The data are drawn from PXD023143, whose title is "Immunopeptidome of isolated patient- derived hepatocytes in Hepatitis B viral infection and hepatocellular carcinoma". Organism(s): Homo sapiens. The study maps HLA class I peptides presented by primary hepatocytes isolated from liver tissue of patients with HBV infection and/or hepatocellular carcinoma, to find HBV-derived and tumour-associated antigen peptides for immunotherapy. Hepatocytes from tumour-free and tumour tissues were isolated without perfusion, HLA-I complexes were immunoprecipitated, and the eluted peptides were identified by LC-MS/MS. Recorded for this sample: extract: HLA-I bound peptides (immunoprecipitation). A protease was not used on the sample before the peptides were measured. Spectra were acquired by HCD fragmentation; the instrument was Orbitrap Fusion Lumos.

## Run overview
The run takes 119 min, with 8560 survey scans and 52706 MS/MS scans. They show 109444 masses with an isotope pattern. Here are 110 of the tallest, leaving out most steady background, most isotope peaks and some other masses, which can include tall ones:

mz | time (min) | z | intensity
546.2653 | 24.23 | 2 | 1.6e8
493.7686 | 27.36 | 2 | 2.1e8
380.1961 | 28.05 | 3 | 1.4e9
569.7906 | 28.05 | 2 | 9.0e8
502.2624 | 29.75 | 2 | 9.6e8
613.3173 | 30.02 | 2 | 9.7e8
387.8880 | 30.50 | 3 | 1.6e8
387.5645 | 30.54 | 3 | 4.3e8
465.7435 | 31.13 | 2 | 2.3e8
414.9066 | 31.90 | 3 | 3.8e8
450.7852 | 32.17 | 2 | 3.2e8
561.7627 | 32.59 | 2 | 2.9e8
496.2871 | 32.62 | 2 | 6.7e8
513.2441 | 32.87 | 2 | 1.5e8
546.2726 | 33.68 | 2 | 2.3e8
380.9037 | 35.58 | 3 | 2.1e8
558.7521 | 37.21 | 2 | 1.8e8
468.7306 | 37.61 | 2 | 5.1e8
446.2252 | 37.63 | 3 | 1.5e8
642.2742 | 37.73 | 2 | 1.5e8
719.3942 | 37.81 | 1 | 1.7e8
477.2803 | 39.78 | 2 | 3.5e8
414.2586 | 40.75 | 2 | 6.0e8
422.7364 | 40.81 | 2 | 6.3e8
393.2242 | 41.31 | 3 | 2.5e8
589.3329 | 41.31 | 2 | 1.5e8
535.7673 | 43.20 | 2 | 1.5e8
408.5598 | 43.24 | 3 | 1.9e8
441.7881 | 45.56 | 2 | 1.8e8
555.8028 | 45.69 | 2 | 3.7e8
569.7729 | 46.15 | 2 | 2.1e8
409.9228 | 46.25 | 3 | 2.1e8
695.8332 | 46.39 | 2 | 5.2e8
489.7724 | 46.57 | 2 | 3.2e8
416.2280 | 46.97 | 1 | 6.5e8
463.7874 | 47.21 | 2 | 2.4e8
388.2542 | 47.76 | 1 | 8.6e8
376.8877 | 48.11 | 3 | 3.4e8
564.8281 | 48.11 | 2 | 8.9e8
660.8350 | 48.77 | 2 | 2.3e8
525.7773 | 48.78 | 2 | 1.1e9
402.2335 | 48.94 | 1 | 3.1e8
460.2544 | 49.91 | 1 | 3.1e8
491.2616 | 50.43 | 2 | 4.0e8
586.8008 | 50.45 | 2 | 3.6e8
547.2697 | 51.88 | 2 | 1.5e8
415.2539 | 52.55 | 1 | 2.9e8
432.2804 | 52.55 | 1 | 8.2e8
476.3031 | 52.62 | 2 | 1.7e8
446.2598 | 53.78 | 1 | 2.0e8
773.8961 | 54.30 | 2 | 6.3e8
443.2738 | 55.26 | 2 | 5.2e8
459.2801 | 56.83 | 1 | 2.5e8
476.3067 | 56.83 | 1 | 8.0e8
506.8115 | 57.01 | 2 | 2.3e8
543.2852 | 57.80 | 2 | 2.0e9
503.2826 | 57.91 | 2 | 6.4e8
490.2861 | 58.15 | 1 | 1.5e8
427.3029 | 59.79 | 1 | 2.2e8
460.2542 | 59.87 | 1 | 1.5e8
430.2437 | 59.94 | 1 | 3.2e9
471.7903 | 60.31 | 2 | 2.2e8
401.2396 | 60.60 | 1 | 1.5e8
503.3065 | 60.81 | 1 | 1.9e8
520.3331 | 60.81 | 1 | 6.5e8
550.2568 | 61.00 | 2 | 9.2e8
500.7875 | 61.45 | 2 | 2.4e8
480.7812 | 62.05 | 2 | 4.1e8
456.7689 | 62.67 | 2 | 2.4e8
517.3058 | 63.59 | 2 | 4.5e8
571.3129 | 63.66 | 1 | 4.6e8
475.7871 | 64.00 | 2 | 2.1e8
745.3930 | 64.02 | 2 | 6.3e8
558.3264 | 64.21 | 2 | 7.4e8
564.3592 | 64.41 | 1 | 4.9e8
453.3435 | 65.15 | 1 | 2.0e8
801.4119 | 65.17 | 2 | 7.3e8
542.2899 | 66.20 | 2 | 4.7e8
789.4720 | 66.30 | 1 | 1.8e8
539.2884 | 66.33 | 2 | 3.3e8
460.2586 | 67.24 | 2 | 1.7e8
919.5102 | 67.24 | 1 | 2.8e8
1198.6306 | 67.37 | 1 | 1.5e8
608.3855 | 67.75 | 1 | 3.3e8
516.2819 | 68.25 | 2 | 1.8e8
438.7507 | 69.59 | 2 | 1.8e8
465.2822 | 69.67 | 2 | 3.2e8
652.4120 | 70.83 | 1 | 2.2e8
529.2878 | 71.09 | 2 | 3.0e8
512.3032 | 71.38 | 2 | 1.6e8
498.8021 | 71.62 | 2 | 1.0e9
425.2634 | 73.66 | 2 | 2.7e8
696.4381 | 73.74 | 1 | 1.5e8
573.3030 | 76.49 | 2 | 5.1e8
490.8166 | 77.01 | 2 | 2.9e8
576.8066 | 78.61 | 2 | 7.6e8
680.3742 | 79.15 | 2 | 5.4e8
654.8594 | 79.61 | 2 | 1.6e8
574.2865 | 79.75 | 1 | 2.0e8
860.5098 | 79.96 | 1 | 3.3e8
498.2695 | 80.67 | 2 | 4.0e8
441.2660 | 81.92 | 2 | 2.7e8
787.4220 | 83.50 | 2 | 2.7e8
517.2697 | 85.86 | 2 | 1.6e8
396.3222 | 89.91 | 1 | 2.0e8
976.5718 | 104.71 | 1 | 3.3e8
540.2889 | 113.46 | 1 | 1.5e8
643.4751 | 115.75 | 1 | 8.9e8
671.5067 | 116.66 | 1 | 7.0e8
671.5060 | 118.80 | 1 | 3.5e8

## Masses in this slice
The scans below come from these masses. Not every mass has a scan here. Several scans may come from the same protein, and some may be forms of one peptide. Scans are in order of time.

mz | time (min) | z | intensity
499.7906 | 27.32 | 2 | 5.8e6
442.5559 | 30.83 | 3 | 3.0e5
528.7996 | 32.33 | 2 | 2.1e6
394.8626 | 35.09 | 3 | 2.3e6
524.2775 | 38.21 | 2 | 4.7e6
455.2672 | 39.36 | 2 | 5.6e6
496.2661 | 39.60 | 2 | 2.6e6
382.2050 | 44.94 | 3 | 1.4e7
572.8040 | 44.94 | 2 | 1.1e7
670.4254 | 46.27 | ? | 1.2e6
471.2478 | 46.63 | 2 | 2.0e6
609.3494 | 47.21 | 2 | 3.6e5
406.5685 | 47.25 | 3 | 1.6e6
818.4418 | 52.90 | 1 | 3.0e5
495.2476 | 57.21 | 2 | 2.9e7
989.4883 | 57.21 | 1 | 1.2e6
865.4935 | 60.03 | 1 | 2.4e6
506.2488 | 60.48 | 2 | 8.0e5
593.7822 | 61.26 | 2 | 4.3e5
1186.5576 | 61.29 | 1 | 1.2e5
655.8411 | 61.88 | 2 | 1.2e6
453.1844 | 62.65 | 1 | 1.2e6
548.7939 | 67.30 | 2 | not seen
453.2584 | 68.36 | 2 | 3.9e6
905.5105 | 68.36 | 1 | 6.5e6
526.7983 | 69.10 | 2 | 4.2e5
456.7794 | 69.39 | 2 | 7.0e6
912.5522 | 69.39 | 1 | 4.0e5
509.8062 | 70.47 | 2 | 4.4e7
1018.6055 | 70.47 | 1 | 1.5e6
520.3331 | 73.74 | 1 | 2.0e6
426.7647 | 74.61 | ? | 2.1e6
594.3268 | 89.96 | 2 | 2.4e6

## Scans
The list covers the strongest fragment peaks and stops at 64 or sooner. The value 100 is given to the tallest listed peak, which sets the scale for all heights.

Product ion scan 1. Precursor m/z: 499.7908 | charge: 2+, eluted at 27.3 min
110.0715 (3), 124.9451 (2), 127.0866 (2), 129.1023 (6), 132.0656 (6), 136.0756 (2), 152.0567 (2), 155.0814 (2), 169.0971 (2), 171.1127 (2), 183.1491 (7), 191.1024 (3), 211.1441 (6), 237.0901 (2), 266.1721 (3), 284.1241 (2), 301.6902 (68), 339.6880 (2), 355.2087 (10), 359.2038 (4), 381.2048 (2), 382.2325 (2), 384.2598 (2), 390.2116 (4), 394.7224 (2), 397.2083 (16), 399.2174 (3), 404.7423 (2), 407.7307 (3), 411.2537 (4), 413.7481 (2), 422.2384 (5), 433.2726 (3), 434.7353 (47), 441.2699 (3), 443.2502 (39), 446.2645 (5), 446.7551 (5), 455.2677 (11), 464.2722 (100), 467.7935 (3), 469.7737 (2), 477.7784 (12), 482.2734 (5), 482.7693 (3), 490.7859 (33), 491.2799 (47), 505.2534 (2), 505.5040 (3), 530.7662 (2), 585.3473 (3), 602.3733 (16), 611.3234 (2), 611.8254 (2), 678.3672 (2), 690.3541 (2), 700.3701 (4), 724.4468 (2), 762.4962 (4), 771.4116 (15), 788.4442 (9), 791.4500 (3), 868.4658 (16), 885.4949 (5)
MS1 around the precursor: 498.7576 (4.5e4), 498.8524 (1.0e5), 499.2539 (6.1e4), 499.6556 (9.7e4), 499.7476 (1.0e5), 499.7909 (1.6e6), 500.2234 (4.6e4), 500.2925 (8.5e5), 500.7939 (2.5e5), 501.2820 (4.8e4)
Proposed peptide: LPADRRVTA (confidence 99%)
Protein: Stabilin-1 (STAB1, Q9NY15)
Annotated peaks: 191.10 = y2 | 602.37 = y5 | 301.69 = y5++ | 359.20 = y6++ | 788.44 = y7 | 394.72 = y7++ | 885.49 = y8 | 443.25 = y8++ | 211.14 = b2 | 397.21 = b4 | 355.21 = b6++ | 404.74 = b7++ | 455.27 = b8++ | 585.35 = y5-NH3 | 700.37 = y6-NH3 | 771.41 = y7-NH3 | 868.47 = y8-NH3 | 434.74 = y8-NH3++ | 791.45 = b7-NH3 | 446.76 = b8-NH3++ | 183.15 = a2 | 490.79 = parent-H2O++ | 491.28 = parent-NH3++ | 169.10 = int. PA | 284.12 = int. PAD

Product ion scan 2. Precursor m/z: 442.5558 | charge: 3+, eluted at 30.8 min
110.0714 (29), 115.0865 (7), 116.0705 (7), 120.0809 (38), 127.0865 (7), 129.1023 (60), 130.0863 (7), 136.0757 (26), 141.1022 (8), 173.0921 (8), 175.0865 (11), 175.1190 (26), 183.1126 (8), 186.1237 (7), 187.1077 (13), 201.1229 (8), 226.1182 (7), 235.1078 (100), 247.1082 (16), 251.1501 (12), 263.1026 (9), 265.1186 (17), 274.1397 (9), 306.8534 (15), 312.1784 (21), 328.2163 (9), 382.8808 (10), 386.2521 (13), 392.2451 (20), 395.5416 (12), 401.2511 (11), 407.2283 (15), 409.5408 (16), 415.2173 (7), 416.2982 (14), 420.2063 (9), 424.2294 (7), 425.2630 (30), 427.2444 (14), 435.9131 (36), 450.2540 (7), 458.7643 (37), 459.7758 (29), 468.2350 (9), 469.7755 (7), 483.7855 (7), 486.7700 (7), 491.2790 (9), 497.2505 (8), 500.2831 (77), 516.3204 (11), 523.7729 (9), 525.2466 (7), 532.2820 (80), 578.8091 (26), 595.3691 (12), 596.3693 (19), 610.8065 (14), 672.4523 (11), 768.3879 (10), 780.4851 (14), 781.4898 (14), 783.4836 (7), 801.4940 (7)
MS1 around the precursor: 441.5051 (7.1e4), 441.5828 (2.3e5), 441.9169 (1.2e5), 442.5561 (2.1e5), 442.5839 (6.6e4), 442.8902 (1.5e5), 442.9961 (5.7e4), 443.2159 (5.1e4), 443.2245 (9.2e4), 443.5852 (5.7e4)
Proposed peptide: DFM[+15.9949]DEQKRLK (confidence 99%)
Protein: Small ribosomal subunit protein mS33 (MRPS33, Q9Y291)
Annotated peaks: 416.30 = y3 | 672.45 = y5 | 801.49 = y6 | 401.25 = y6++ | 458.76 = y7++ | 532.28 = y8++ | 263.10 = b2 | 129.10 = y1-H2O | 130.09 = y1-NH3 | 328.22 = y5-NH3++ | 783.48 = y6-H2O | 392.25 = y6-H2O++ | 450.25 = y7-NH3++ | 500.28 = y8-CH4SO++ | 523.77 = y8-NH3++ | 235.11 = a2 | 120.08 = imm. F

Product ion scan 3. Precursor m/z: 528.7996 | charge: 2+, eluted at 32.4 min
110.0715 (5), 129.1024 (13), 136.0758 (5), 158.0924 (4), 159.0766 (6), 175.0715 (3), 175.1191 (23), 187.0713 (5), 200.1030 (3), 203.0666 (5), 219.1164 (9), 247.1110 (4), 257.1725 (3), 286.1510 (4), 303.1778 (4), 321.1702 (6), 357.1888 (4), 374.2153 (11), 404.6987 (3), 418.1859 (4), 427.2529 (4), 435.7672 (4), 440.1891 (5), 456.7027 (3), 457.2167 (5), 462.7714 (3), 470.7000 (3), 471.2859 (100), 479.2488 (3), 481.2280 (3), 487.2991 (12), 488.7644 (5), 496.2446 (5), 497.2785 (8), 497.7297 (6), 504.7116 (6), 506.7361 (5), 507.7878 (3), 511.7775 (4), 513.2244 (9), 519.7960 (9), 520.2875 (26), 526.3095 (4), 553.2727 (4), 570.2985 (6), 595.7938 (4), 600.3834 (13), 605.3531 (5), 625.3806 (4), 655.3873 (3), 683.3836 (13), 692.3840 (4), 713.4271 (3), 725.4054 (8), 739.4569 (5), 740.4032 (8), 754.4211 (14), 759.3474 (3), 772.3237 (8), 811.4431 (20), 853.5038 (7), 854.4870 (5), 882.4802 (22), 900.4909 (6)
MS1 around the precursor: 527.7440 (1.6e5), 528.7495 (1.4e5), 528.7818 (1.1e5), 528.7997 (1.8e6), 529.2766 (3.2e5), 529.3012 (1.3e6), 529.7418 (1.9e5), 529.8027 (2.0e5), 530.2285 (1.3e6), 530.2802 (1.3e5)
Proposed peptide: ADRQVLAQR (confidence 95%)
Protein: Calcineurin-binding protein cabin-1 (CABIN1, Q9Y6J0)
Annotated peaks: 175.12 = y1 | 303.18 = y2 | 374.22 = y3 | 487.30 = y4 | 435.77 = y7++ | 187.07 = b2 | 570.30 = b5 | 683.38 = b6 | 754.42 = b7 | 882.48 = b8 | 158.09 = y1-NH3 | 286.15 = y2-NH3 | 357.19 = y3-NH3 | 853.50 = y7-NH3 | 427.25 = y7-NH3++ | 553.27 = b5-NH3 | 159.08 = a2 | 655.39 = a6 | 854.49 = a8 | 519.80 = parent-H2O++ | 520.29 = parent-NH3++
Probably co-isolated: M[+15.9949]VADVHRTL [z=2] - 247.11 = b2 | 526.31 = y4 | 625.38 = y5 | 740.40 = y6 | 811.44 = y7

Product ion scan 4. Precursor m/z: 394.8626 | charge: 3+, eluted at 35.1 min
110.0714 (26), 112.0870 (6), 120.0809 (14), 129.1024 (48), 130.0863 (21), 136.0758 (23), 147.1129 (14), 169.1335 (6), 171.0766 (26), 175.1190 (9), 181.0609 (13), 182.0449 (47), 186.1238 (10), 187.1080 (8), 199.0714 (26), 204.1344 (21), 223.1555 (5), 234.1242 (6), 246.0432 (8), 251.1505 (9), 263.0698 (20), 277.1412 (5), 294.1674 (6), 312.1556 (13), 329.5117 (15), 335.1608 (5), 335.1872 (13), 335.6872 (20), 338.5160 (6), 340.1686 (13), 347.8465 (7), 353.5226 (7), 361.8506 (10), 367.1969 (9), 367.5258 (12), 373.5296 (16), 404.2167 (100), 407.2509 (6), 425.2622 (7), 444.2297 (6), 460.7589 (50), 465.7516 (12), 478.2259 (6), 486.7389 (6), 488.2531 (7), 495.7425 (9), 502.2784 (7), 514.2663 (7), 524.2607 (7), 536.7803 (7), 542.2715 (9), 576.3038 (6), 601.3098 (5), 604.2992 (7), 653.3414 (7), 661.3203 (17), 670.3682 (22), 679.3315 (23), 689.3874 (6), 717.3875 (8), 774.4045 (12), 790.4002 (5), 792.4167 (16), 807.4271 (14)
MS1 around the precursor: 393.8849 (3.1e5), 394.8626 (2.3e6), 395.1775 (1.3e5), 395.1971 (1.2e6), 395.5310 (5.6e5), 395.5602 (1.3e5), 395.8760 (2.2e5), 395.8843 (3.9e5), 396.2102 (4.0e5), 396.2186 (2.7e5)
Proposed peptide: DM[+15.9949]LHRFYGK (confidence 99%)
Protein: Ras GTPase-activating protein-binding protein 1 (G3BP1, Q13283)
Annotated peaks: 147.11 = y1 | 204.13 = y2 | 367.20 = y3 | 514.27 = y4 | 670.37 = y5 | 335.69 = y5++ | 807.43 = y6 | 404.22 = y6++ | 460.76 = y7++ | 263.07 = b2 | 335.16 = b5++ | 129.10 = y1-H2O | 130.09 = y1-NH3 | 186.12 = y2-H2O | 187.11 = y2-NH3 | 653.34 = y5-NH3 | 790.40 = y6-NH3 | 199.07 = b2-CH4SO | 312.16 = b3-CH4SO | 373.53 = parent-CH4SO+++ | 223.16 = int. LH-CO | 251.15 = int. LH | 294.17 = int. HR | 407.25 = int. LHR | 524.26 = int. RFYG | 604.30 = int. HRFY | 110.07 = imm. H | 112.09 = imm. R-NH3 | 120.08 = imm. F | 136.08 = imm. Y

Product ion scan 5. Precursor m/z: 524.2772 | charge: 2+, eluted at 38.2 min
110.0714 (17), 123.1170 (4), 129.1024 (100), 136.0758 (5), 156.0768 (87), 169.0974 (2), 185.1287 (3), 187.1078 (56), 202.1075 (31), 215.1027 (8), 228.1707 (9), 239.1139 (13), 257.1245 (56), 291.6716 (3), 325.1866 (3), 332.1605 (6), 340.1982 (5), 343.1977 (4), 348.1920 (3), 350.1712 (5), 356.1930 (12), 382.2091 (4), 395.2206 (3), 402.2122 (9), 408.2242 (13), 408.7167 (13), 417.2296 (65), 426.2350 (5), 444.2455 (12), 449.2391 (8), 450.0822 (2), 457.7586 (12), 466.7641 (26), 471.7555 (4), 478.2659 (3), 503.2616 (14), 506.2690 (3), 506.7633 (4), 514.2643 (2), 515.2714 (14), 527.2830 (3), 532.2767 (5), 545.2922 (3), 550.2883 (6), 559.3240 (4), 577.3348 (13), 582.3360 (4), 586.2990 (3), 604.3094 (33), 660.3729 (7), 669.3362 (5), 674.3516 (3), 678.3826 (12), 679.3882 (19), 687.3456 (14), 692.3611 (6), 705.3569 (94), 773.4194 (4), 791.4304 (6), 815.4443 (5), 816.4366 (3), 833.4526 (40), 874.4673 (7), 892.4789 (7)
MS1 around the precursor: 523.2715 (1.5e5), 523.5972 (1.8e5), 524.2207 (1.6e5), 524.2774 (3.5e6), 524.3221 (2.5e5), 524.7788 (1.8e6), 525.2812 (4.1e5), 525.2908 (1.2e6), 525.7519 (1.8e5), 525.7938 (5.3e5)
Proposed peptide: DVKTTFVTH (confidence 99%)
Protein: Stabilin-1 (STAB1, Q9NY15)
Annotated peaks: 156.08 = y1 | 257.12 = y2 | 356.19 = y3 | 503.26 = y4 | 604.31 = y5 | 705.36 = y6 | 833.45 = y7 | 417.23 = y7++ | 466.76 = y8++ | 215.10 = b2 | 343.20 = b3 | 444.25 = b4 | 545.29 = b5 | 692.36 = b6 | 791.43 = b7 | 892.48 = b8 | 239.11 = y2-H2O | 586.30 = y5-H2O | 687.35 = y6-H2O | 815.44 = y7-H2O | 408.22 = y7-H2O++ | 408.72 = y7-NH3++ | 457.76 = y8-H2O++ | 325.19 = b3-H2O | 426.24 = b4-H2O | 527.28 = b5-H2O | 674.35 = b6-H2O | 773.42 = b7-H2O | 874.47 = b8-H2O | 187.11 = a2 | 515.27 = parent-H2O++ | 228.17 = int. VK | 332.16 = int. TTF-H2O | 348.19 = int. TFV | 350.17 = int. TTF | 449.24 = int. TTFV | 478.27 = int. KTTF | 110.07 = imm. H

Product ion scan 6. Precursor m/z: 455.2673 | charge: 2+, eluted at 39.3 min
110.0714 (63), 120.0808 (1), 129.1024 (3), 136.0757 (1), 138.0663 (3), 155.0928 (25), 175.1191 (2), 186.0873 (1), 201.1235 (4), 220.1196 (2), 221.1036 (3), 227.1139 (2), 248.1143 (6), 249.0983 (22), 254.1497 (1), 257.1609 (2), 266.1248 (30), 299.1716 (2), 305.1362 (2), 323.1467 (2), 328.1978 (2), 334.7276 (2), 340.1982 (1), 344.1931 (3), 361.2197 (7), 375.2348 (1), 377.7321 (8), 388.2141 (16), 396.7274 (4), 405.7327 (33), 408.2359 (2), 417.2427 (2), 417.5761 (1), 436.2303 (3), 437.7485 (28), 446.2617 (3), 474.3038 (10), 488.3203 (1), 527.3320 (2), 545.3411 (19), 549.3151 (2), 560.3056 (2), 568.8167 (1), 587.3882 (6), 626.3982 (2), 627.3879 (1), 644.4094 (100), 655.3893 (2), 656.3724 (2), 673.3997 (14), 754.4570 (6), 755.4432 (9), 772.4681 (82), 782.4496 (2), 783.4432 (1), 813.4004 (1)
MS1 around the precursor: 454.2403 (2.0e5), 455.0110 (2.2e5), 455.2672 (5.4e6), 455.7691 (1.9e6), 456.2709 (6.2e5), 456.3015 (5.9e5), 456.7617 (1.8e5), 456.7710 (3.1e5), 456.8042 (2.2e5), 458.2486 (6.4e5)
Proposed peptide: HQGILSRV (confidence 99%)
Protein: Nuclear pore complex protein Nup153 (NUP153, P49790)
Annotated peaks: 361.22 = y3 | 474.30 = y4 | 587.39 = y5 | 644.41 = y6 | 772.47 = y7 | 266.12 = b2 | 323.15 = b3 | 436.23 = b4 | 549.32 = b5 | 396.73 = b7++ | 257.16 = y2-NH3 | 344.19 = y3-NH3 | 626.40 = y6-H2O | 627.39 = y6-NH3 | 754.46 = y7-H2O | 755.44 = y7-NH3 | 377.73 = y7-H2O++ | 248.11 = b2-H2O | 249.10 = b2-NH3 | 305.14 = b3-H2O | 388.21 = b7-NH3++ | 408.24 = a4 | 446.26 = parent-H2O++ | 186.09 = int. QG | 201.12 = int. LS | 299.17 = int. QGI | 110.07 = imm. H

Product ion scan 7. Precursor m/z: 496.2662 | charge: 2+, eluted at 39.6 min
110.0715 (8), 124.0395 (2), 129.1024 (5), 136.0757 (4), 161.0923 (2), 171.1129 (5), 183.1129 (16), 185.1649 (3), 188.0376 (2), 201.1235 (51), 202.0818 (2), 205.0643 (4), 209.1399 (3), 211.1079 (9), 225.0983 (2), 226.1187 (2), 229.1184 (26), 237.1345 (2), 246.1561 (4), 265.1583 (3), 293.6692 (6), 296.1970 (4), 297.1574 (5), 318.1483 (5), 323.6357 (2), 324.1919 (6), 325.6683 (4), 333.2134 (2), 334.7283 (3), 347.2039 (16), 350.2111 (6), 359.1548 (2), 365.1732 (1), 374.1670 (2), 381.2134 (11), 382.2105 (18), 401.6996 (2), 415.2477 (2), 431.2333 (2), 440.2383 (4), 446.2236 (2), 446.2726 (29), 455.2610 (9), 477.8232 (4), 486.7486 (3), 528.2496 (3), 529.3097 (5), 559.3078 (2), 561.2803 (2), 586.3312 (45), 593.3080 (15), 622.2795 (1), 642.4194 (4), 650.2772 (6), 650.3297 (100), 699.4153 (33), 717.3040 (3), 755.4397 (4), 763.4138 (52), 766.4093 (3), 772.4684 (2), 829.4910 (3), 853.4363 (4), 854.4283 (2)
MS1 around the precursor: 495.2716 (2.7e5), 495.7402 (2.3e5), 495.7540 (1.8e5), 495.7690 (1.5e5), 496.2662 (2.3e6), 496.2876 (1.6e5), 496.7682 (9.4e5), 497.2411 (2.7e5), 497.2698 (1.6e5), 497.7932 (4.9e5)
Proposed peptide: EVIGM[+15.9949]VTRA (confidence 99%)
Protein: Nuclear receptor subfamily 1 group D member 2 (NR1D2, Q14995)
Annotated peaks: 246.16 = y2 | 347.20 = y3 | 446.27 = y4 | 593.31 = y5 | 297.16 = y5++ | 650.33 = y6 | 325.67 = y6++ | 763.41 = y7 | 382.21 = y7++ | 229.12 = b2 | 529.31 = y5-CH4SO | 265.16 = y5-CH4SO++ | 586.33 = y6-CH4SO | 293.67 = y6-CH4SO++ | 699.42 = y7-CH4SO | 350.21 = y7-CH4SO++ | 211.11 = b2-H2O | 324.19 = b3-H2O | 381.21 = b4-H2O | 528.25 = b5-H2O | 201.12 = a2 | 171.11 = int. IG | 205.06 = int. GM[+15.9949] | 318.15 = int. IGM[+15.9949]

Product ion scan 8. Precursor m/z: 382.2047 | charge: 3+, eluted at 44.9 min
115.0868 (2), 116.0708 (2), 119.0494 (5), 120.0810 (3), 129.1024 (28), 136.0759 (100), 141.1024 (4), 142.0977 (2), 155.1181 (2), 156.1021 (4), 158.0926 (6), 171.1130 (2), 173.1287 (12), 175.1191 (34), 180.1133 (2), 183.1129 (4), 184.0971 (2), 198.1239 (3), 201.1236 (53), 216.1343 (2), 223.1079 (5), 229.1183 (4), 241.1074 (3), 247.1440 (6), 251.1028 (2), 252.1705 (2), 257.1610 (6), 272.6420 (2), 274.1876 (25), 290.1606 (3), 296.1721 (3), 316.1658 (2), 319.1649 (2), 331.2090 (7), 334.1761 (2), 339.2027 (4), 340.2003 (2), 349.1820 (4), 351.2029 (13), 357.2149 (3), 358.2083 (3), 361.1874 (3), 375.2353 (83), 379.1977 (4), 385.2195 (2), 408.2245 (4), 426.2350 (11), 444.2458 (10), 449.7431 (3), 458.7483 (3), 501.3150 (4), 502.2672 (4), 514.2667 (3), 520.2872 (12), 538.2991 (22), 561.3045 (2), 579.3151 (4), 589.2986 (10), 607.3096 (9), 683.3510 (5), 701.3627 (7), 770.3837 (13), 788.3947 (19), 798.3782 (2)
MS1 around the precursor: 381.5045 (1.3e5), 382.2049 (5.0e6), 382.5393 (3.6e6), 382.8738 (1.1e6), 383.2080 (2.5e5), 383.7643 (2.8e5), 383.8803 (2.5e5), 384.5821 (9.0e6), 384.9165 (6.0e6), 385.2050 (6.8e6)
Proposed peptide: DIKSYYTVR (confidence 99%)
Protein: Tyrosine-protein phosphatase non-receptor type 1 (PTPN1, P18031)
Annotated peaks: 175.12 = y1 | 274.19 = y2 | 375.24 = y3 | 538.30 = y4 | 701.36 = y5 | 788.39 = y6 | 458.75 = y7++ | 229.12 = b2 | 357.21 = b3 | 444.25 = b4 | 607.31 = b5 | 158.09 = y1-NH3 | 257.16 = y2-NH3 | 358.21 = y3-NH3 | 520.29 = y4-H2O | 683.35 = y5-H2O | 449.74 = y7-H2O++ | 339.20 = b3-H2O | 426.24 = b4-H2O | 589.30 = b5-H2O | 201.12 = a2 | 579.32 = a5 | 198.12 = int. KS-H2O | 216.13 = int. KS | 223.11 = int. SY-CO | 251.10 = int. SY | 361.19 = int. KSY-H2O | 379.20 = int. KSY | 136.08 = imm. Y

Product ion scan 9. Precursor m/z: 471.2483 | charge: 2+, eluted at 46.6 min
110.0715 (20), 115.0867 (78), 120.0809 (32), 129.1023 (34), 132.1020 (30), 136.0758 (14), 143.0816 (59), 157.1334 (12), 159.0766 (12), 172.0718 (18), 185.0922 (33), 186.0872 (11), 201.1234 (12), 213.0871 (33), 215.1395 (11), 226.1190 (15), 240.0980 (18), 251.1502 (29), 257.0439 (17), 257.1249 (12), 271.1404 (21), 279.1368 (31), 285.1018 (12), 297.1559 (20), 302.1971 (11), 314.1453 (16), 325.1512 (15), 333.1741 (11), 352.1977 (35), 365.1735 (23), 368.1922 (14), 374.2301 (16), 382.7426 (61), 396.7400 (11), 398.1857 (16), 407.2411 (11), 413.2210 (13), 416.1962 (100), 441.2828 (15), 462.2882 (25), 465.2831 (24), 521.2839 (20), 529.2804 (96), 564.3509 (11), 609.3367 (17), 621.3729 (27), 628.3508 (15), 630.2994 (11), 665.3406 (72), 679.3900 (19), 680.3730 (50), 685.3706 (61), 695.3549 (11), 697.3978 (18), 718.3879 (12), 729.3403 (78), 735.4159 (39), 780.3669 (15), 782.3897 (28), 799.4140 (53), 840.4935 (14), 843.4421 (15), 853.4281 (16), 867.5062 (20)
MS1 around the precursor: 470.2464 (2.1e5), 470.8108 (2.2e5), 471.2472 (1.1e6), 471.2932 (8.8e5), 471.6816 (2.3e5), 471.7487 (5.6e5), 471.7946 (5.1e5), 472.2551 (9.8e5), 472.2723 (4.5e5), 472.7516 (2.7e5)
Proposed peptide: AANGVIHM[+15.9949]L (confidence 99%)
Protein: Stabilin-1 (STAB1, Q9NY15)
Annotated peaks: 132.10 = y1 | 279.14 = y2 | 416.20 = y3 | 529.28 = y4 | 628.35 = y5 | 685.37 = y6 | 799.41 = y7 | 143.08 = b2 | 257.12 = b3 | 314.15 = b4 | 215.14 = y2-CH4SO | 352.20 = y3-CH4SO | 398.19 = y3-H2O | 465.28 = y4-CH4SO | 564.35 = y5-CH4SO | 621.37 = y6-CH4SO | 735.42 = y7-CH4SO | 782.39 = y7-NH3 | 853.43 = y8-NH3 | 240.10 = b3-NH3 | 115.09 = a2 | 271.14 = int. NGV | 407.24 = int. GVIH | 110.07 = imm. H

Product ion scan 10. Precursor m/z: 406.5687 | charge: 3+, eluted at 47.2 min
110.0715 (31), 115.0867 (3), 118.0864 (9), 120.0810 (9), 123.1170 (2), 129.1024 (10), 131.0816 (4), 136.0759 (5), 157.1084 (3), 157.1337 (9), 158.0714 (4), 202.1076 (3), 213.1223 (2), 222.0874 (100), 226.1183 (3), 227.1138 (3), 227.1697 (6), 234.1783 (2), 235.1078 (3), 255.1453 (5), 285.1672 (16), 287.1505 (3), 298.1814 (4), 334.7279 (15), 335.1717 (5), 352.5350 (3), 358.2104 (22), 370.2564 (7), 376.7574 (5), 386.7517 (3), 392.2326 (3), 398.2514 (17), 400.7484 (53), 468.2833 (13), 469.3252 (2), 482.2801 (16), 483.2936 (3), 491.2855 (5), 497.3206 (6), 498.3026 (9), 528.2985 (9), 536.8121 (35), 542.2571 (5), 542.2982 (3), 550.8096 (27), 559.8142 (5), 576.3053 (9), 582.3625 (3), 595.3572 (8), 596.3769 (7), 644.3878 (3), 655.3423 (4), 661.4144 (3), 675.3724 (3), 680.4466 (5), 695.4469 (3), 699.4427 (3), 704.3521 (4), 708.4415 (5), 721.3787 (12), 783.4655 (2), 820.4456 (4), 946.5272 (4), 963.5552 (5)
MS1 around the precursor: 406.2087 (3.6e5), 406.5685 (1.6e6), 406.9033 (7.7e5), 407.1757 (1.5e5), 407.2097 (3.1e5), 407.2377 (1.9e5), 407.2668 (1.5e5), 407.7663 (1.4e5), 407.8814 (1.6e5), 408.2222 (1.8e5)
Proposed peptide: RQLVFRYHV (confidence 99%)
Protein: Stabilin-1 (STAB1, Q9NY15)
Annotated peaks: 118.09 = y1 | 255.15 = y2 | 721.38 = y5 | 820.45 = y6 | 285.17 = b2 | 398.25 = b3 | 497.32 = b4 | 644.39 = b5 | 400.75 = b6++ | 963.56 = b7 | 482.28 = b7++ | 550.81 = b8++ | 704.35 = y5-NH3 | 783.47 = b6-NH3 | 392.23 = b6-NH3++ | 946.53 = b7-NH3 | 542.30 = b8-NH3++ | 370.26 = a3 | 469.33 = a4 | 110.07 = imm. H | 120.08 = imm. F | 136.08 = imm. Y

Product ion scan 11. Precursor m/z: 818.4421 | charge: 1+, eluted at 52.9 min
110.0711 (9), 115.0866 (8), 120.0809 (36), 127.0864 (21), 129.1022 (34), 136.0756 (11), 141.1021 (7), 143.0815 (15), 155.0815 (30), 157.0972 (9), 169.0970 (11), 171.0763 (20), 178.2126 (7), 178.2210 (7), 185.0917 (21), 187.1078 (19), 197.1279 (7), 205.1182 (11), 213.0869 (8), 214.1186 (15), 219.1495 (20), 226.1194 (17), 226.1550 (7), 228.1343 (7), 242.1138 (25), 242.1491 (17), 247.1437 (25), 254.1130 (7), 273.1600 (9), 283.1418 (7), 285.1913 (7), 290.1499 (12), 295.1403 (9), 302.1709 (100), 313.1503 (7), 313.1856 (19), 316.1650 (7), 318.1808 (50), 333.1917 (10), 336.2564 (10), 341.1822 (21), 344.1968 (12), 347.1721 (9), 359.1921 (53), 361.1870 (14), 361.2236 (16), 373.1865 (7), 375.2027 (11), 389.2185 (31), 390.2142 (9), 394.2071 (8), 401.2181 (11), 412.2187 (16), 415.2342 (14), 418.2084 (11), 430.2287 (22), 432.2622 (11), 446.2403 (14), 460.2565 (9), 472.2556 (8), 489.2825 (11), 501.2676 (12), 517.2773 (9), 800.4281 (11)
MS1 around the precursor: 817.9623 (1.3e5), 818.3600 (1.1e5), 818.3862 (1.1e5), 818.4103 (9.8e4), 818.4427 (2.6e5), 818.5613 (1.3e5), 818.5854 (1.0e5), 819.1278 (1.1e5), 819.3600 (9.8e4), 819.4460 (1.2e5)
Proposed peptide: FVAAAGPSV (confidence 99%)
Protein: Arf-GAP domain and FG repeat-containing protein 1 (AGFG1, P52594)
Annotated peaks: 205.12 = y2 | 302.17 = y3 | 359.19 = y4 | 430.23 = y5 | 501.27 = y6 | 247.14 = b2 | 318.18 = b3 | 389.22 = b4 | 460.26 = b5 | 517.28 = b6 | 187.11 = y2-H2O | 341.18 = y4-H2O | 412.22 = y5-H2O | 219.15 = a2 | 361.22 = a4 | 432.26 = a5 | 489.28 = a6 | 800.43 = parent-H2O | 115.09 = int. AA-CO | 127.09 = int. GP-CO | 143.08 = int. AA | 155.08 = int. GP | 157.10 = int. PS-CO | 185.09 = int. PS | 214.12 = int. AAA | 226.12 = int. AGP | 242.11 = int. GPS | 242.15 = int. VAA | 313.15 = int. AGPS | 313.19 = int. VAAA | 120.08 = imm. F

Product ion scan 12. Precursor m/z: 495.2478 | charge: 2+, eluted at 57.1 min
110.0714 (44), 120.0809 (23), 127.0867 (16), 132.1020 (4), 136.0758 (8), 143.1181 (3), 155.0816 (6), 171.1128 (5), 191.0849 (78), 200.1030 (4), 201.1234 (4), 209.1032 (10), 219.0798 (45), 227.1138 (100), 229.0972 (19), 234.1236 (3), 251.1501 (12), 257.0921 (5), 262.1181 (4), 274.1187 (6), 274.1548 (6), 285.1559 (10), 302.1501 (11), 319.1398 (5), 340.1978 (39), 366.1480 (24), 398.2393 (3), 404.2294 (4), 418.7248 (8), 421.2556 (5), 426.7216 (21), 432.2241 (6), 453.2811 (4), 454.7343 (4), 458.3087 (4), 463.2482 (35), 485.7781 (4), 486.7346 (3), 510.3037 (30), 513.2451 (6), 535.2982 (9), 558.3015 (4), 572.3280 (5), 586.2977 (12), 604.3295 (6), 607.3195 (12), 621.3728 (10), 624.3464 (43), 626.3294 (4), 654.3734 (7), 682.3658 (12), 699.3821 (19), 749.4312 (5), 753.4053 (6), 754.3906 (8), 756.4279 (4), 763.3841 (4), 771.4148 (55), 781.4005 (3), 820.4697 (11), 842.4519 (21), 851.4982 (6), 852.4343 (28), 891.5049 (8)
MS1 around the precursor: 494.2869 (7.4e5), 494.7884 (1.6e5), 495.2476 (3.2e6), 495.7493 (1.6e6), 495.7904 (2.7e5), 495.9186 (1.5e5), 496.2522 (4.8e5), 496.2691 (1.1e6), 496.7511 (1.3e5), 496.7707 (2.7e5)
Proposed peptide: M[+15.9949]AFNGIIHA (confidence 99%)
Protein: Stabilin-1 (STAB1, Q9NY15)
Annotated peaks: 227.11 = y2 | 340.20 = y3 | 453.28 = y4 | 510.30 = y5 | 624.35 = y6 | 771.41 = y7 | 842.45 = y8 | 219.08 = b2 | 366.15 = b3 | 763.38 = b7 | 209.10 = y2-H2O | 607.32 = y6-NH3 | 754.39 = y7-NH3 | 155.08 = b2-CH4SO | 302.15 = b3-CH4SO | 586.30 = b6-CH4SO | 699.38 = b7-CH4SO | 191.08 = a2 | 463.25 = parent-CH4SO++ | 486.73 = parent-NH3++ | 143.12 = int. GI-CO | 171.11 = int. GI | 234.12 = int. FN-CO | 251.15 = int. IH | 262.12 = int. FN | 285.16 = int. NGI | 319.14 = int. FNG | 398.24 = int. NGII | 421.26 = int. GIIH | 432.22 = int. FNGI | 110.07 = imm. H | 120.08 = imm. F

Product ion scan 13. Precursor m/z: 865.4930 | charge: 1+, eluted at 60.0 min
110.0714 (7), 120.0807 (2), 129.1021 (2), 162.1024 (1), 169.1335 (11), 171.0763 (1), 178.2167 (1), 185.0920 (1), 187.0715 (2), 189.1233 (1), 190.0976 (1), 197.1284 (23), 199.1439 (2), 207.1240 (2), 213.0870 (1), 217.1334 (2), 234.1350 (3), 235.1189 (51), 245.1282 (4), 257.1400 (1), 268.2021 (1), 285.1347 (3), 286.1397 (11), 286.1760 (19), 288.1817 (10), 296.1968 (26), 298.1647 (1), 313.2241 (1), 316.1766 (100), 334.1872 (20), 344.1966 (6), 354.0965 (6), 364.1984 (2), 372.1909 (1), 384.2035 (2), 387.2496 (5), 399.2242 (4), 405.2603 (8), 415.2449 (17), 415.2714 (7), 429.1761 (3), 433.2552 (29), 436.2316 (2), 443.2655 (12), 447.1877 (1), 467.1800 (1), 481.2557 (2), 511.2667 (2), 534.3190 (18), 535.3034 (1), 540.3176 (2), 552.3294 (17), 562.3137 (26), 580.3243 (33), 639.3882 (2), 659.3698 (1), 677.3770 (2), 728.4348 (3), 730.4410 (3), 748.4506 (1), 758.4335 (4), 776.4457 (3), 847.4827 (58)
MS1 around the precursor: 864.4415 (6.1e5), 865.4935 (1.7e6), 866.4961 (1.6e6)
Proposed peptide: HPVVFPVA (confidence 99%)
Protein: Stabilin-1 (STAB1, Q9NY15)
Annotated peaks: 189.12 = y2 | 286.18 = y3 | 728.43 = y7 | 235.12 = b2 | 334.19 = b3 | 433.26 = b4 | 580.32 = b5 | 677.38 = b6 | 776.45 = b7 | 415.24 = b4-H2O | 562.31 = b5-H2O | 659.37 = b6-H2O | 758.43 = b7-H2O | 207.12 = a2 | 405.26 = a4 | 552.33 = a5 | 748.45 = a7 | 847.48 = parent-H2O | 169.13 = int. PV-CO | 197.13 = int. PV | 199.14 = int. VV | 217.13 = int. FP-CO | 245.13 = int. FP | 296.20 = int. PVV | 344.20 = int. VFP | 443.27 = int. PVVF | 540.32 = int. PVVFP | 639.39 = int. PVVFPV | 110.07 = imm. H | 120.08 = imm. F

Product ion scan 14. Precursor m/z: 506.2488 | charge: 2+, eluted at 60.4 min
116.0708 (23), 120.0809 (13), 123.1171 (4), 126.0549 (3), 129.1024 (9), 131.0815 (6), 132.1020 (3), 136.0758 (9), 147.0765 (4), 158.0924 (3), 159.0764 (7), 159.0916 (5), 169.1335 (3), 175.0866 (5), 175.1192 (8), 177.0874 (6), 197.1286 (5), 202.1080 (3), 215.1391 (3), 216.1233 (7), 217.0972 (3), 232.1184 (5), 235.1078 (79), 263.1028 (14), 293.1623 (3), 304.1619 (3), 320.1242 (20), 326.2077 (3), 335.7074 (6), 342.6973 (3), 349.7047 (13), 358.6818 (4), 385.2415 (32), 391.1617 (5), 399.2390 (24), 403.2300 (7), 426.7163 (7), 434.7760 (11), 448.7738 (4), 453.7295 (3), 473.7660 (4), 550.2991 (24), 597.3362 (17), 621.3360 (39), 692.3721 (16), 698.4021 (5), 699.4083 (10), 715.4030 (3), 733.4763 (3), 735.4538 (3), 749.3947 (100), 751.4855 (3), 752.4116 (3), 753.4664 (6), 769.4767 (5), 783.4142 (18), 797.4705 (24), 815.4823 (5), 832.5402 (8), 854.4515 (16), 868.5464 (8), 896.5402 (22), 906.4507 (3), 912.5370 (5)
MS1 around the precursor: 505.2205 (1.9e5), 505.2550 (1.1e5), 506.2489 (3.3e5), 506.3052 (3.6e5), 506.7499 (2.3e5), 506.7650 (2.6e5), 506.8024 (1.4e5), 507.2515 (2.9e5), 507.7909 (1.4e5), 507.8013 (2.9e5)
Proposed peptide: DFGAAFVER (confidence 99%)
Protein: 5-oxoprolinase (OPLAH, O14841)
Annotated peaks: 175.12 = y1 | 304.16 = y2 | 403.23 = y3 | 550.30 = y4 | 621.34 = y5 | 692.37 = y6 | 749.39 = y7 | 263.10 = b2 | 320.12 = b3 | 391.16 = b4 | 158.09 = y1-NH3 | 235.11 = a2 | 120.08 = imm. F

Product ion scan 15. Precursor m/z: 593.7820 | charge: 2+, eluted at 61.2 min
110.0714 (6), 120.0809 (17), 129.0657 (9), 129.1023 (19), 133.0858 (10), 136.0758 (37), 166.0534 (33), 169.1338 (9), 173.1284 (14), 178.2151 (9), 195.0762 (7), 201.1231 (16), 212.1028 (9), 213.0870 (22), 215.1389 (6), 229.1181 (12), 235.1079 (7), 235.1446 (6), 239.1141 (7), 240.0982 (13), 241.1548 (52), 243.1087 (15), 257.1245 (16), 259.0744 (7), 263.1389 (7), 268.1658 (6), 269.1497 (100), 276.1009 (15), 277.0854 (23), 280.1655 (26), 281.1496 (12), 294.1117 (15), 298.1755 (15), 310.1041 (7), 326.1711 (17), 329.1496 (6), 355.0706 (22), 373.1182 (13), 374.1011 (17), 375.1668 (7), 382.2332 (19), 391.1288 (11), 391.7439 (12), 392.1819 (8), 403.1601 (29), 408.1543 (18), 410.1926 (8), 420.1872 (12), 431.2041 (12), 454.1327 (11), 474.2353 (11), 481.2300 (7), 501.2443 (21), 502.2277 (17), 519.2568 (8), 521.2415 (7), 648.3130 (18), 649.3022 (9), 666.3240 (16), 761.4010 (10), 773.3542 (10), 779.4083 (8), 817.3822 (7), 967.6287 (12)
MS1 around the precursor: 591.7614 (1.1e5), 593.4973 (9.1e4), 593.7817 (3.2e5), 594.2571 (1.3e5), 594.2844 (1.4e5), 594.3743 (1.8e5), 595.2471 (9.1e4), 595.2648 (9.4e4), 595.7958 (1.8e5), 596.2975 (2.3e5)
Proposed peptide: QQYVFINQM[+15.9949] (confidence 99%)
Protein: Volume-regulated anion channel subunit LRRC8D (LRRC8D, Q7L1W4)
Annotated peaks: 166.05 = y1 | 294.11 = y2 | 408.15 = y3 | 521.24 = y4 | 257.12 = b2 | 420.19 = b3 | 519.26 = b4 | 666.32 = b5 | 779.41 = b6 | 276.10 = y2-H2O | 277.09 = y2-NH3 | 391.13 = y3-NH3 | 239.11 = b2-H2O | 240.10 = b2-NH3 | 403.16 = b3-NH3 | 501.24 = b4-H2O | 502.23 = b4-NH3 | 648.31 = b5-H2O | 649.30 = b5-NH3 | 761.40 = b6-H2O | 120.08 = imm. F | 136.08 = imm. Y

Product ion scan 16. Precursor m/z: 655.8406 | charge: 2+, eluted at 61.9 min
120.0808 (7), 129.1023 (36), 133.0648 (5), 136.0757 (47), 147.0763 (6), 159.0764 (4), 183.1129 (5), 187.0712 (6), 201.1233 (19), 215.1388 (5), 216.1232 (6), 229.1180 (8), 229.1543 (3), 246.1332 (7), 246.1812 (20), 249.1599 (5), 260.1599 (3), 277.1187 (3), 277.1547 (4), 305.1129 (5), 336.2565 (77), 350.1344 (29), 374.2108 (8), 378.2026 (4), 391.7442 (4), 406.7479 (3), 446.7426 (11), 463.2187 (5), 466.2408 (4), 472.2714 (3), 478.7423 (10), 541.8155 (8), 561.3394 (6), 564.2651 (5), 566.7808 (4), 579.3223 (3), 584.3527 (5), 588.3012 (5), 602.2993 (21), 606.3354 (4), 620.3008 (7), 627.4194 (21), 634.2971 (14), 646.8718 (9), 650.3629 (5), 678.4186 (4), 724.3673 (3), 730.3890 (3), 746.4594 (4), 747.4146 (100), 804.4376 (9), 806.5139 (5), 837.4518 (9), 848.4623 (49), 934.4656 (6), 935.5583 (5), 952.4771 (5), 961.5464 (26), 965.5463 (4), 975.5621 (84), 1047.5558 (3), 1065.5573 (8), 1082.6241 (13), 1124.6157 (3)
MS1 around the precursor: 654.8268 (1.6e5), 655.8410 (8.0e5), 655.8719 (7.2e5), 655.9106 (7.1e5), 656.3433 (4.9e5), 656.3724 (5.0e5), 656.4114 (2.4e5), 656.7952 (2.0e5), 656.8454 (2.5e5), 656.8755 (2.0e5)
Proposed peptide: DAYLTPAIQRY (confidence 99%)
Protein: 5-oxoprolinase (OPLAH, O14841)
Annotated peaks: 466.24 = y3 | 579.32 = y4 | 650.36 = y5 | 747.41 = y6 | 374.21 = y6++ | 848.46 = y7 | 961.55 = y8 | 1124.62 = y9 | 187.07 = b2 | 350.13 = b3 | 463.22 = b4 | 564.27 = b5 | 730.39 = y6-NH3 | 472.27 = y8-H2O++ | 159.08 = a2 | 378.20 = int. YLT | 136.08 = imm. Y

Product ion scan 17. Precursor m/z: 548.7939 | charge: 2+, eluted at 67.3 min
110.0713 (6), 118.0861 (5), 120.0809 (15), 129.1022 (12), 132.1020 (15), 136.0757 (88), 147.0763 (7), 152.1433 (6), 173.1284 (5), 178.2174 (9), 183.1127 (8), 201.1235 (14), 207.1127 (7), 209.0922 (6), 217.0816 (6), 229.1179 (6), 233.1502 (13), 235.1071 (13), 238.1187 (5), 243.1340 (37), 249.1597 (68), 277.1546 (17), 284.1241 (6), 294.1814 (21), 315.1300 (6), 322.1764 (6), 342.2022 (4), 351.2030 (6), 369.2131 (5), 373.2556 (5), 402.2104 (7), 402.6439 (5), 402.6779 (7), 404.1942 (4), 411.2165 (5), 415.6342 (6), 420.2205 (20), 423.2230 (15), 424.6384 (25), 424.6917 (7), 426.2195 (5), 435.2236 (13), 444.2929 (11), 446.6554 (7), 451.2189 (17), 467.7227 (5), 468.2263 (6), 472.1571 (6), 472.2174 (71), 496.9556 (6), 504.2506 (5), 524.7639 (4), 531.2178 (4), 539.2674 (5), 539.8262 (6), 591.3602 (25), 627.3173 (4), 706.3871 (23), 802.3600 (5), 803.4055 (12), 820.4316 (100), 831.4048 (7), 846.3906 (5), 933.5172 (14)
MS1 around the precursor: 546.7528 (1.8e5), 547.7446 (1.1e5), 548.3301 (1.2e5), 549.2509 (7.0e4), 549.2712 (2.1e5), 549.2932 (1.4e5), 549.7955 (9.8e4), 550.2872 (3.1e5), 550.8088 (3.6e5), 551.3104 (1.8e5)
Proposed peptide: YLNDFARVV (confidence 99%)
Protein: Stabilin-1 (STAB1, Q9NY15)
Annotated peaks: 118.09 = y1 | 373.26 = y3 | 444.29 = y4 | 591.36 = y5 | 706.39 = y6 | 820.43 = y7 | 933.52 = y8 | 277.15 = b2 | 803.41 = y7-NH3 | 402.21 = y7-NH3++ | 249.16 = a2 | 120.08 = imm. F | 136.08 = imm. Y

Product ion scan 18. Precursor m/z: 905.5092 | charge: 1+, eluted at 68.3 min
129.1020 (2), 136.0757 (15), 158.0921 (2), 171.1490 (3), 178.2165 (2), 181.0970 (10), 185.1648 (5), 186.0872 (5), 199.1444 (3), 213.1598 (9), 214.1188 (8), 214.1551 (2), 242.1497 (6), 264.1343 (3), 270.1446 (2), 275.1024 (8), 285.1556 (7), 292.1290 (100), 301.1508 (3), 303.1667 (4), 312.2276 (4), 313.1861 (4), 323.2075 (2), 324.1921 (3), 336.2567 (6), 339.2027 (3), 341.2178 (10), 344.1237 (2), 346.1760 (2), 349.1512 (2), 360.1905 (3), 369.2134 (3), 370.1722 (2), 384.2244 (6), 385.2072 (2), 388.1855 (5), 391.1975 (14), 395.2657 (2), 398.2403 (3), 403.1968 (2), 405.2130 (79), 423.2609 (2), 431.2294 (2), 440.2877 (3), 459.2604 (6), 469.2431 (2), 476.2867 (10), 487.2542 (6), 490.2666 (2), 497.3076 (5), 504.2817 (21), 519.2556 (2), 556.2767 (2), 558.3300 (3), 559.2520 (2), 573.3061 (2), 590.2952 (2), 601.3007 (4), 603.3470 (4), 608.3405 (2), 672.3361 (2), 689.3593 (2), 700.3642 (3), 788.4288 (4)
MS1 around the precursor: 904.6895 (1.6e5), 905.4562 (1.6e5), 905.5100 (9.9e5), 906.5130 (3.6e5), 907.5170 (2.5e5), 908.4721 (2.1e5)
Proposed peptide: YQLVVNAV (confidence 99%)
Protein: Suppressor of cytokine signaling 3 (SOCS3, O14543)
Annotated peaks: 303.17 = y3 | 292.13 = b2 | 405.21 = b3 | 504.28 = b4 | 603.35 = b5 | 788.43 = b7 | 285.16 = y3-H2O | 384.22 = y4-H2O | 385.21 = y4-NH3 | 487.25 = b4-NH3 | 700.36 = b6-NH3 | 264.13 = a2 | 476.29 = a4 | 158.09 = int. NA-CO | 171.15 = int. VV-CO | 185.16 = int. LV-CO | 186.09 = int. NA | 199.14 = int. VV | 213.16 = int. LV | 214.12 = int. VN | 214.16 = int. QL-CO | 242.15 = int. QL | 312.23 = int. LVV | 313.19 = int. VVN | 341.22 = int. QLV | 440.29 = int. QLVV | 136.08 = imm. Y

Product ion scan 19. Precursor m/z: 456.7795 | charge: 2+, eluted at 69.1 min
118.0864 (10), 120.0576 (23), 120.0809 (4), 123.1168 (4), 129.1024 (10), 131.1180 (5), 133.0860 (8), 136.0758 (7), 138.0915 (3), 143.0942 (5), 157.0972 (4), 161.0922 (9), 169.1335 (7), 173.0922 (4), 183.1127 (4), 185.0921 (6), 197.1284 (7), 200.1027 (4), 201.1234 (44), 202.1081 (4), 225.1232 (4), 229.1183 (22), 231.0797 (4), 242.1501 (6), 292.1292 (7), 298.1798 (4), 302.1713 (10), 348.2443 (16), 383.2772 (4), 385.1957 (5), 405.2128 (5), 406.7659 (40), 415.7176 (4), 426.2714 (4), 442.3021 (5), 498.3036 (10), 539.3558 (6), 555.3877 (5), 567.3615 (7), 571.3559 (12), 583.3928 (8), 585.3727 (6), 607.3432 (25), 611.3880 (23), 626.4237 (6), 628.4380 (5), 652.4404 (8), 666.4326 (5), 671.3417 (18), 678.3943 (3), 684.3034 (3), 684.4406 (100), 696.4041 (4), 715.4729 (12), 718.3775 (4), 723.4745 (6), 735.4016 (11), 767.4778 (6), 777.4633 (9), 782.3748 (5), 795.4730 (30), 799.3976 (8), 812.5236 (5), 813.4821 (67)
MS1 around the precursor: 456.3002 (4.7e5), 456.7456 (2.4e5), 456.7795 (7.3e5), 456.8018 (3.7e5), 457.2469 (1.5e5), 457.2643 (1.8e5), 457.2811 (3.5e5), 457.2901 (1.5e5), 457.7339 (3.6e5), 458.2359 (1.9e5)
Proposed peptide: VELRLPSV (confidence 99%)
Protein: S-adenosylmethionine-dependent nucleotide dehydratase RSAD2 (RSAD2, Q8WXG1)
Annotated peaks: 118.09 = y1 | 302.17 = y3 | 571.36 = y5 | 684.44 = y6 | 813.48 = y7 | 229.12 = b2 | 498.30 = b4 | 611.39 = b5 | 795.47 = b7 | 666.43 = y6-H2O | 777.46 = b7-H2O | 201.12 = a2 | 583.39 = a5 | 767.48 = a7 | 157.10 = int. PS-CO | 185.09 = int. PS | 383.28 = int. LRL

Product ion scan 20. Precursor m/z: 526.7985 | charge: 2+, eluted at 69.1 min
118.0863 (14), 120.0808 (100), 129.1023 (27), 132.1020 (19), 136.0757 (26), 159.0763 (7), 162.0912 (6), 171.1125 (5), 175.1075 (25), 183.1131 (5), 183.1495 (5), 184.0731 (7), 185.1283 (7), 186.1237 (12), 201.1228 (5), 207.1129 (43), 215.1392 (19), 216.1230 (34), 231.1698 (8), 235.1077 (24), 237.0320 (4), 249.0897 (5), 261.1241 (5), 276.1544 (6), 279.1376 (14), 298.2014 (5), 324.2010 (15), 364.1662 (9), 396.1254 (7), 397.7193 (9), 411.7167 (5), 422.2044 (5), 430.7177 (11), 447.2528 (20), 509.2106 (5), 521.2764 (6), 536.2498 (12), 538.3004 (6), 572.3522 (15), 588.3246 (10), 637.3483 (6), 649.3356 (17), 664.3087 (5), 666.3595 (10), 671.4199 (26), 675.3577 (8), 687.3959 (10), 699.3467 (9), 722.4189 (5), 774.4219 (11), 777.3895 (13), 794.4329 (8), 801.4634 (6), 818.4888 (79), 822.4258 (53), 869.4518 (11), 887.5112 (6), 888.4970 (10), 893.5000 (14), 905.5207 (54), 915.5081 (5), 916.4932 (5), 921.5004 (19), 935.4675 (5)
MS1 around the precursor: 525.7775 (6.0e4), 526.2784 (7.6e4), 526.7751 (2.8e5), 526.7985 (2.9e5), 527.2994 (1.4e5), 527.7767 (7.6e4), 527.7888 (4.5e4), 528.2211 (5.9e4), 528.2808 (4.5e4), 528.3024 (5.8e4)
Proposed peptide: FSFVRGQVL (confidence 99%)
Protein: Stabilin-1 (STAB1, Q9NY15)
Annotated peaks: 132.10 = y1 | 231.17 = y2 | 572.35 = y5 | 671.42 = y6 | 818.49 = y7 | 905.52 = y8 | 235.11 = b2 | 637.35 = b5 | 822.43 = b7 | 411.72 = b7++ | 921.50 = b8 | 801.46 = y7-NH3 | 887.51 = y8-H2O | 888.50 = y8-NH3 | 364.17 = b3-H2O | 207.11 = a2 | 794.43 = a7 | 893.50 = a8 | 120.08 = imm. F

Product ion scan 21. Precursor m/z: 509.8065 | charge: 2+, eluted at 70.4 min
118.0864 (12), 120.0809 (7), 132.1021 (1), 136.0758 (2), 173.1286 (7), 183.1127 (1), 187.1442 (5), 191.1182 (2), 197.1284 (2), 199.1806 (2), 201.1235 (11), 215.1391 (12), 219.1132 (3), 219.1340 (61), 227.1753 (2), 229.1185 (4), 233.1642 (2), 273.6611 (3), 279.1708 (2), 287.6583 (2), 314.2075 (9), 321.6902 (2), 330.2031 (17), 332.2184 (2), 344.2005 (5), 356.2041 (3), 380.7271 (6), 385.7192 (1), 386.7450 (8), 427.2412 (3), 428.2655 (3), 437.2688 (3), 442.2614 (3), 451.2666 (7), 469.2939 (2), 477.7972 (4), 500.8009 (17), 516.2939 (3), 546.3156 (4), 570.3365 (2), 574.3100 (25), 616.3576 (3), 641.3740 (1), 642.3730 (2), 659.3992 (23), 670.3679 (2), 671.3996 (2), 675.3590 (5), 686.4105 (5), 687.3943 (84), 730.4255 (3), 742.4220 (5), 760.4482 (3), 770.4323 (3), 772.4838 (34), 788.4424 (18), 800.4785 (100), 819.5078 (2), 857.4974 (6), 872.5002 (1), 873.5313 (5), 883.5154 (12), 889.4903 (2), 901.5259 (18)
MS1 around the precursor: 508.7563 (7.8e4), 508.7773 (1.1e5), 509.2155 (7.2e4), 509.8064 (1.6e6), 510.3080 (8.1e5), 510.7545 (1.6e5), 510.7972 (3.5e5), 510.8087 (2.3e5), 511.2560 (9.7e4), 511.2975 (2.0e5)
Proposed peptide: AQRAFILTV (confidence 99%)
Protein: Calcineurin-binding protein cabin-1 (CABIN1, Q9Y6J0)
Annotated peaks: 118.09 = y1 | 219.13 = y2 | 332.22 = y3 | 819.51 = y7 | 356.20 = b3 | 427.24 = b4 | 574.31 = b5 | 287.66 = b5++ | 687.39 = b6 | 344.20 = b6++ | 800.48 = b7 | 901.53 = b8 | 451.27 = b8++ | 201.12 = y2-H2O | 314.21 = y3-H2O | 670.37 = b6-NH3 | 883.52 = b8-H2O | 442.26 = b8-H2O++ | 546.32 = a5 | 659.40 = a6 | 772.48 = a7 | 873.53 = a8 | 500.80 = parent-H2O++ | 187.14 = int. LT-CO | 191.12 = int. AF-CO | 197.13 = int. LT-H2O | 199.18 = int. IL-CO | 215.14 = int. LT | 219.11 = int. AF | 227.18 = int. IL | 120.08 = imm. F

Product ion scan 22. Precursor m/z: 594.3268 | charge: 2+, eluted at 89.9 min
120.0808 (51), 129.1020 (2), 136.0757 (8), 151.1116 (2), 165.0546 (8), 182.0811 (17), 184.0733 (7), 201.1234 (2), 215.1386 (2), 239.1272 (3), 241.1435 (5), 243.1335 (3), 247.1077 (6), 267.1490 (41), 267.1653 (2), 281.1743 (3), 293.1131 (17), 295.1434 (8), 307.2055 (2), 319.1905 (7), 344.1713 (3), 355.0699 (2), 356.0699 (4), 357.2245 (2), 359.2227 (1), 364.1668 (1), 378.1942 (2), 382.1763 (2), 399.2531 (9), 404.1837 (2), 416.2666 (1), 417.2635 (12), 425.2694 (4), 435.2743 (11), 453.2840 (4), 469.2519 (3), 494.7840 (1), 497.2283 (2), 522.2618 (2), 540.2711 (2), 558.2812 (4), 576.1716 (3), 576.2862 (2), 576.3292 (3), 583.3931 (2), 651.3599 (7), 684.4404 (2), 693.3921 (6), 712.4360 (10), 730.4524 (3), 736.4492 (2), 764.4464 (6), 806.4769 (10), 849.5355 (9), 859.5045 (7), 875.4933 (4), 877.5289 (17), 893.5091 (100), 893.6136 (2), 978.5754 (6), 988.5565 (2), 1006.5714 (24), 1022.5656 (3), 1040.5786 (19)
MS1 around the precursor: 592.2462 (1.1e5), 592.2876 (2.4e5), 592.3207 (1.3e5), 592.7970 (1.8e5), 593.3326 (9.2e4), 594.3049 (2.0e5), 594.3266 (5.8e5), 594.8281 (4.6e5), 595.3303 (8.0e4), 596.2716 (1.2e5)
Proposed peptide: FFSLRLLEY (confidence 99%)
Protein: Stabilin-1 (STAB1, Q9NY15)
Annotated peaks: 182.08 = y1 | 693.39 = y5 | 806.48 = y6 | 893.51 = y7 | 1040.58 = y8 | 295.14 = b2 | 382.18 = b3 | 651.36 = b5 | 764.45 = b6 | 877.53 = b7 | 1006.57 = b8 | 293.11 = y2-H2O | 875.49 = y7-H2O | 1022.57 = y8-H2O | 364.17 = b3-H2O | 988.56 = b8-H2O | 494.78 = b8-H2O++ | 267.15 = a2 | 736.45 = a6 | 849.54 = a7 | 978.58 = a8 | 201.12 = int. SL | 215.14 = int. LE-CO | 243.13 = int. LE | 357.22 = int. SLR | 120.08 = imm. F | 136.08 = imm. Y

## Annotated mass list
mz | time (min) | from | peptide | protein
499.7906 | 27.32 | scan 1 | LPADRRVTA | STAB1
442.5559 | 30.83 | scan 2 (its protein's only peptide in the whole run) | DFM[+15.9949]DEQKRLK | MRPS33 (rests on one peptide)
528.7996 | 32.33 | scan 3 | ADRQVLAQR | CABIN1
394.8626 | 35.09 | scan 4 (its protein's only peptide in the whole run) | DM[+15.9949]LHRFYGK | G3BP1 (rests on one peptide)
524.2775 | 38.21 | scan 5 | DVKTTFVTH | STAB1
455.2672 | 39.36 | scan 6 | HQGILSRV | NUP153
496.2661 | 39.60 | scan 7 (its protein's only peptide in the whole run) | EVIGM[+15.9949]VTRA | NR1D2 (rests on one peptide)
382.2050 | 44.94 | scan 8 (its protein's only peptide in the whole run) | DIKSYYTVR | PTPN1 (rests on one peptide)
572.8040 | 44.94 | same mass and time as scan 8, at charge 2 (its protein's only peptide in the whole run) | DIKSYYTVR | PTPN1 (rests on one peptide)
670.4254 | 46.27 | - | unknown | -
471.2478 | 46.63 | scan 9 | AANGVIHM[+15.9949]L | STAB1
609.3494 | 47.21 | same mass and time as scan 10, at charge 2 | RQLVFRYHV | STAB1
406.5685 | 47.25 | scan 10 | RQLVFRYHV | STAB1
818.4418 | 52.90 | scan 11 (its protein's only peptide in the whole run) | FVAAAGPSV | AGFG1 (rests on one peptide)
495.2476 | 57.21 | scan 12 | M[+15.9949]AFNGIIHA | STAB1
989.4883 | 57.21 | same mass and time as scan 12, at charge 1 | M[+15.9949]AFNGIIHA | STAB1
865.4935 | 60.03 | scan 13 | HPVVFPVA | STAB1
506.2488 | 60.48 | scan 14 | DFGAAFVER | OPLAH
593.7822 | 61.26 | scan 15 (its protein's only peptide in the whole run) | QQYVFINQM[+15.9949] | LRRC8D (rests on one peptide)
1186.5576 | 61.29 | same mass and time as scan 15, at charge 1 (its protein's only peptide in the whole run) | QQYVFINQM[+15.9949] | LRRC8D (rests on one peptide)
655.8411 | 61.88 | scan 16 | DAYLTPAIQRY | OPLAH
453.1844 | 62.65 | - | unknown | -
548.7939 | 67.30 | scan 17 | YLNDFARVV | STAB1
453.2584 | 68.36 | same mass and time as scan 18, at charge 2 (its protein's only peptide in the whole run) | YQLVVNAV | SOCS3 (rests on one peptide)
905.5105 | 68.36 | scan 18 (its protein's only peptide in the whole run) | YQLVVNAV | SOCS3 (rests on one peptide)
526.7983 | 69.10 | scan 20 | FSFVRGQVL | STAB1
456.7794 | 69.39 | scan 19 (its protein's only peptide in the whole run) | VELRLPSV | RSAD2 (rests on one peptide)
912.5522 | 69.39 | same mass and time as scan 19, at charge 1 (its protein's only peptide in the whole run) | VELRLPSV | RSAD2 (rests on one peptide)
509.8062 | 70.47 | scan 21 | AQRAFILTV | CABIN1
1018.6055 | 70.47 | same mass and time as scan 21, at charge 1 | AQRAFILTV | CABIN1
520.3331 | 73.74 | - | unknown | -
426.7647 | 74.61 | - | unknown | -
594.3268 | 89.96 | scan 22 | FFSLRLLEY | STAB1

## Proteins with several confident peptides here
- Scans 1, 5, 9, 10, 12, 13, 17, 20 and 22: 9 peptides of Stabilin-1 (STAB1, Q9NY15). These scans cover residues 20-28, 33-41, 629-637, 1015-1023, 1597-1605, 1639-1647, 1682-1690, 2266-2273 and 2446-2454 of its 2570 residues.
- Scans 3 and 21: 2 peptides of Calcineurin-binding protein cabin-1 (CABIN1, Q9Y6J0). These scans cover residues 1643-1657 of its 2220 residues.
- Scans 14 and 16: 2 peptides of 5-oxoprolinase (OPLAH, O14841). These scans cover residues 238-248 and 607-615 of its 1288 residues.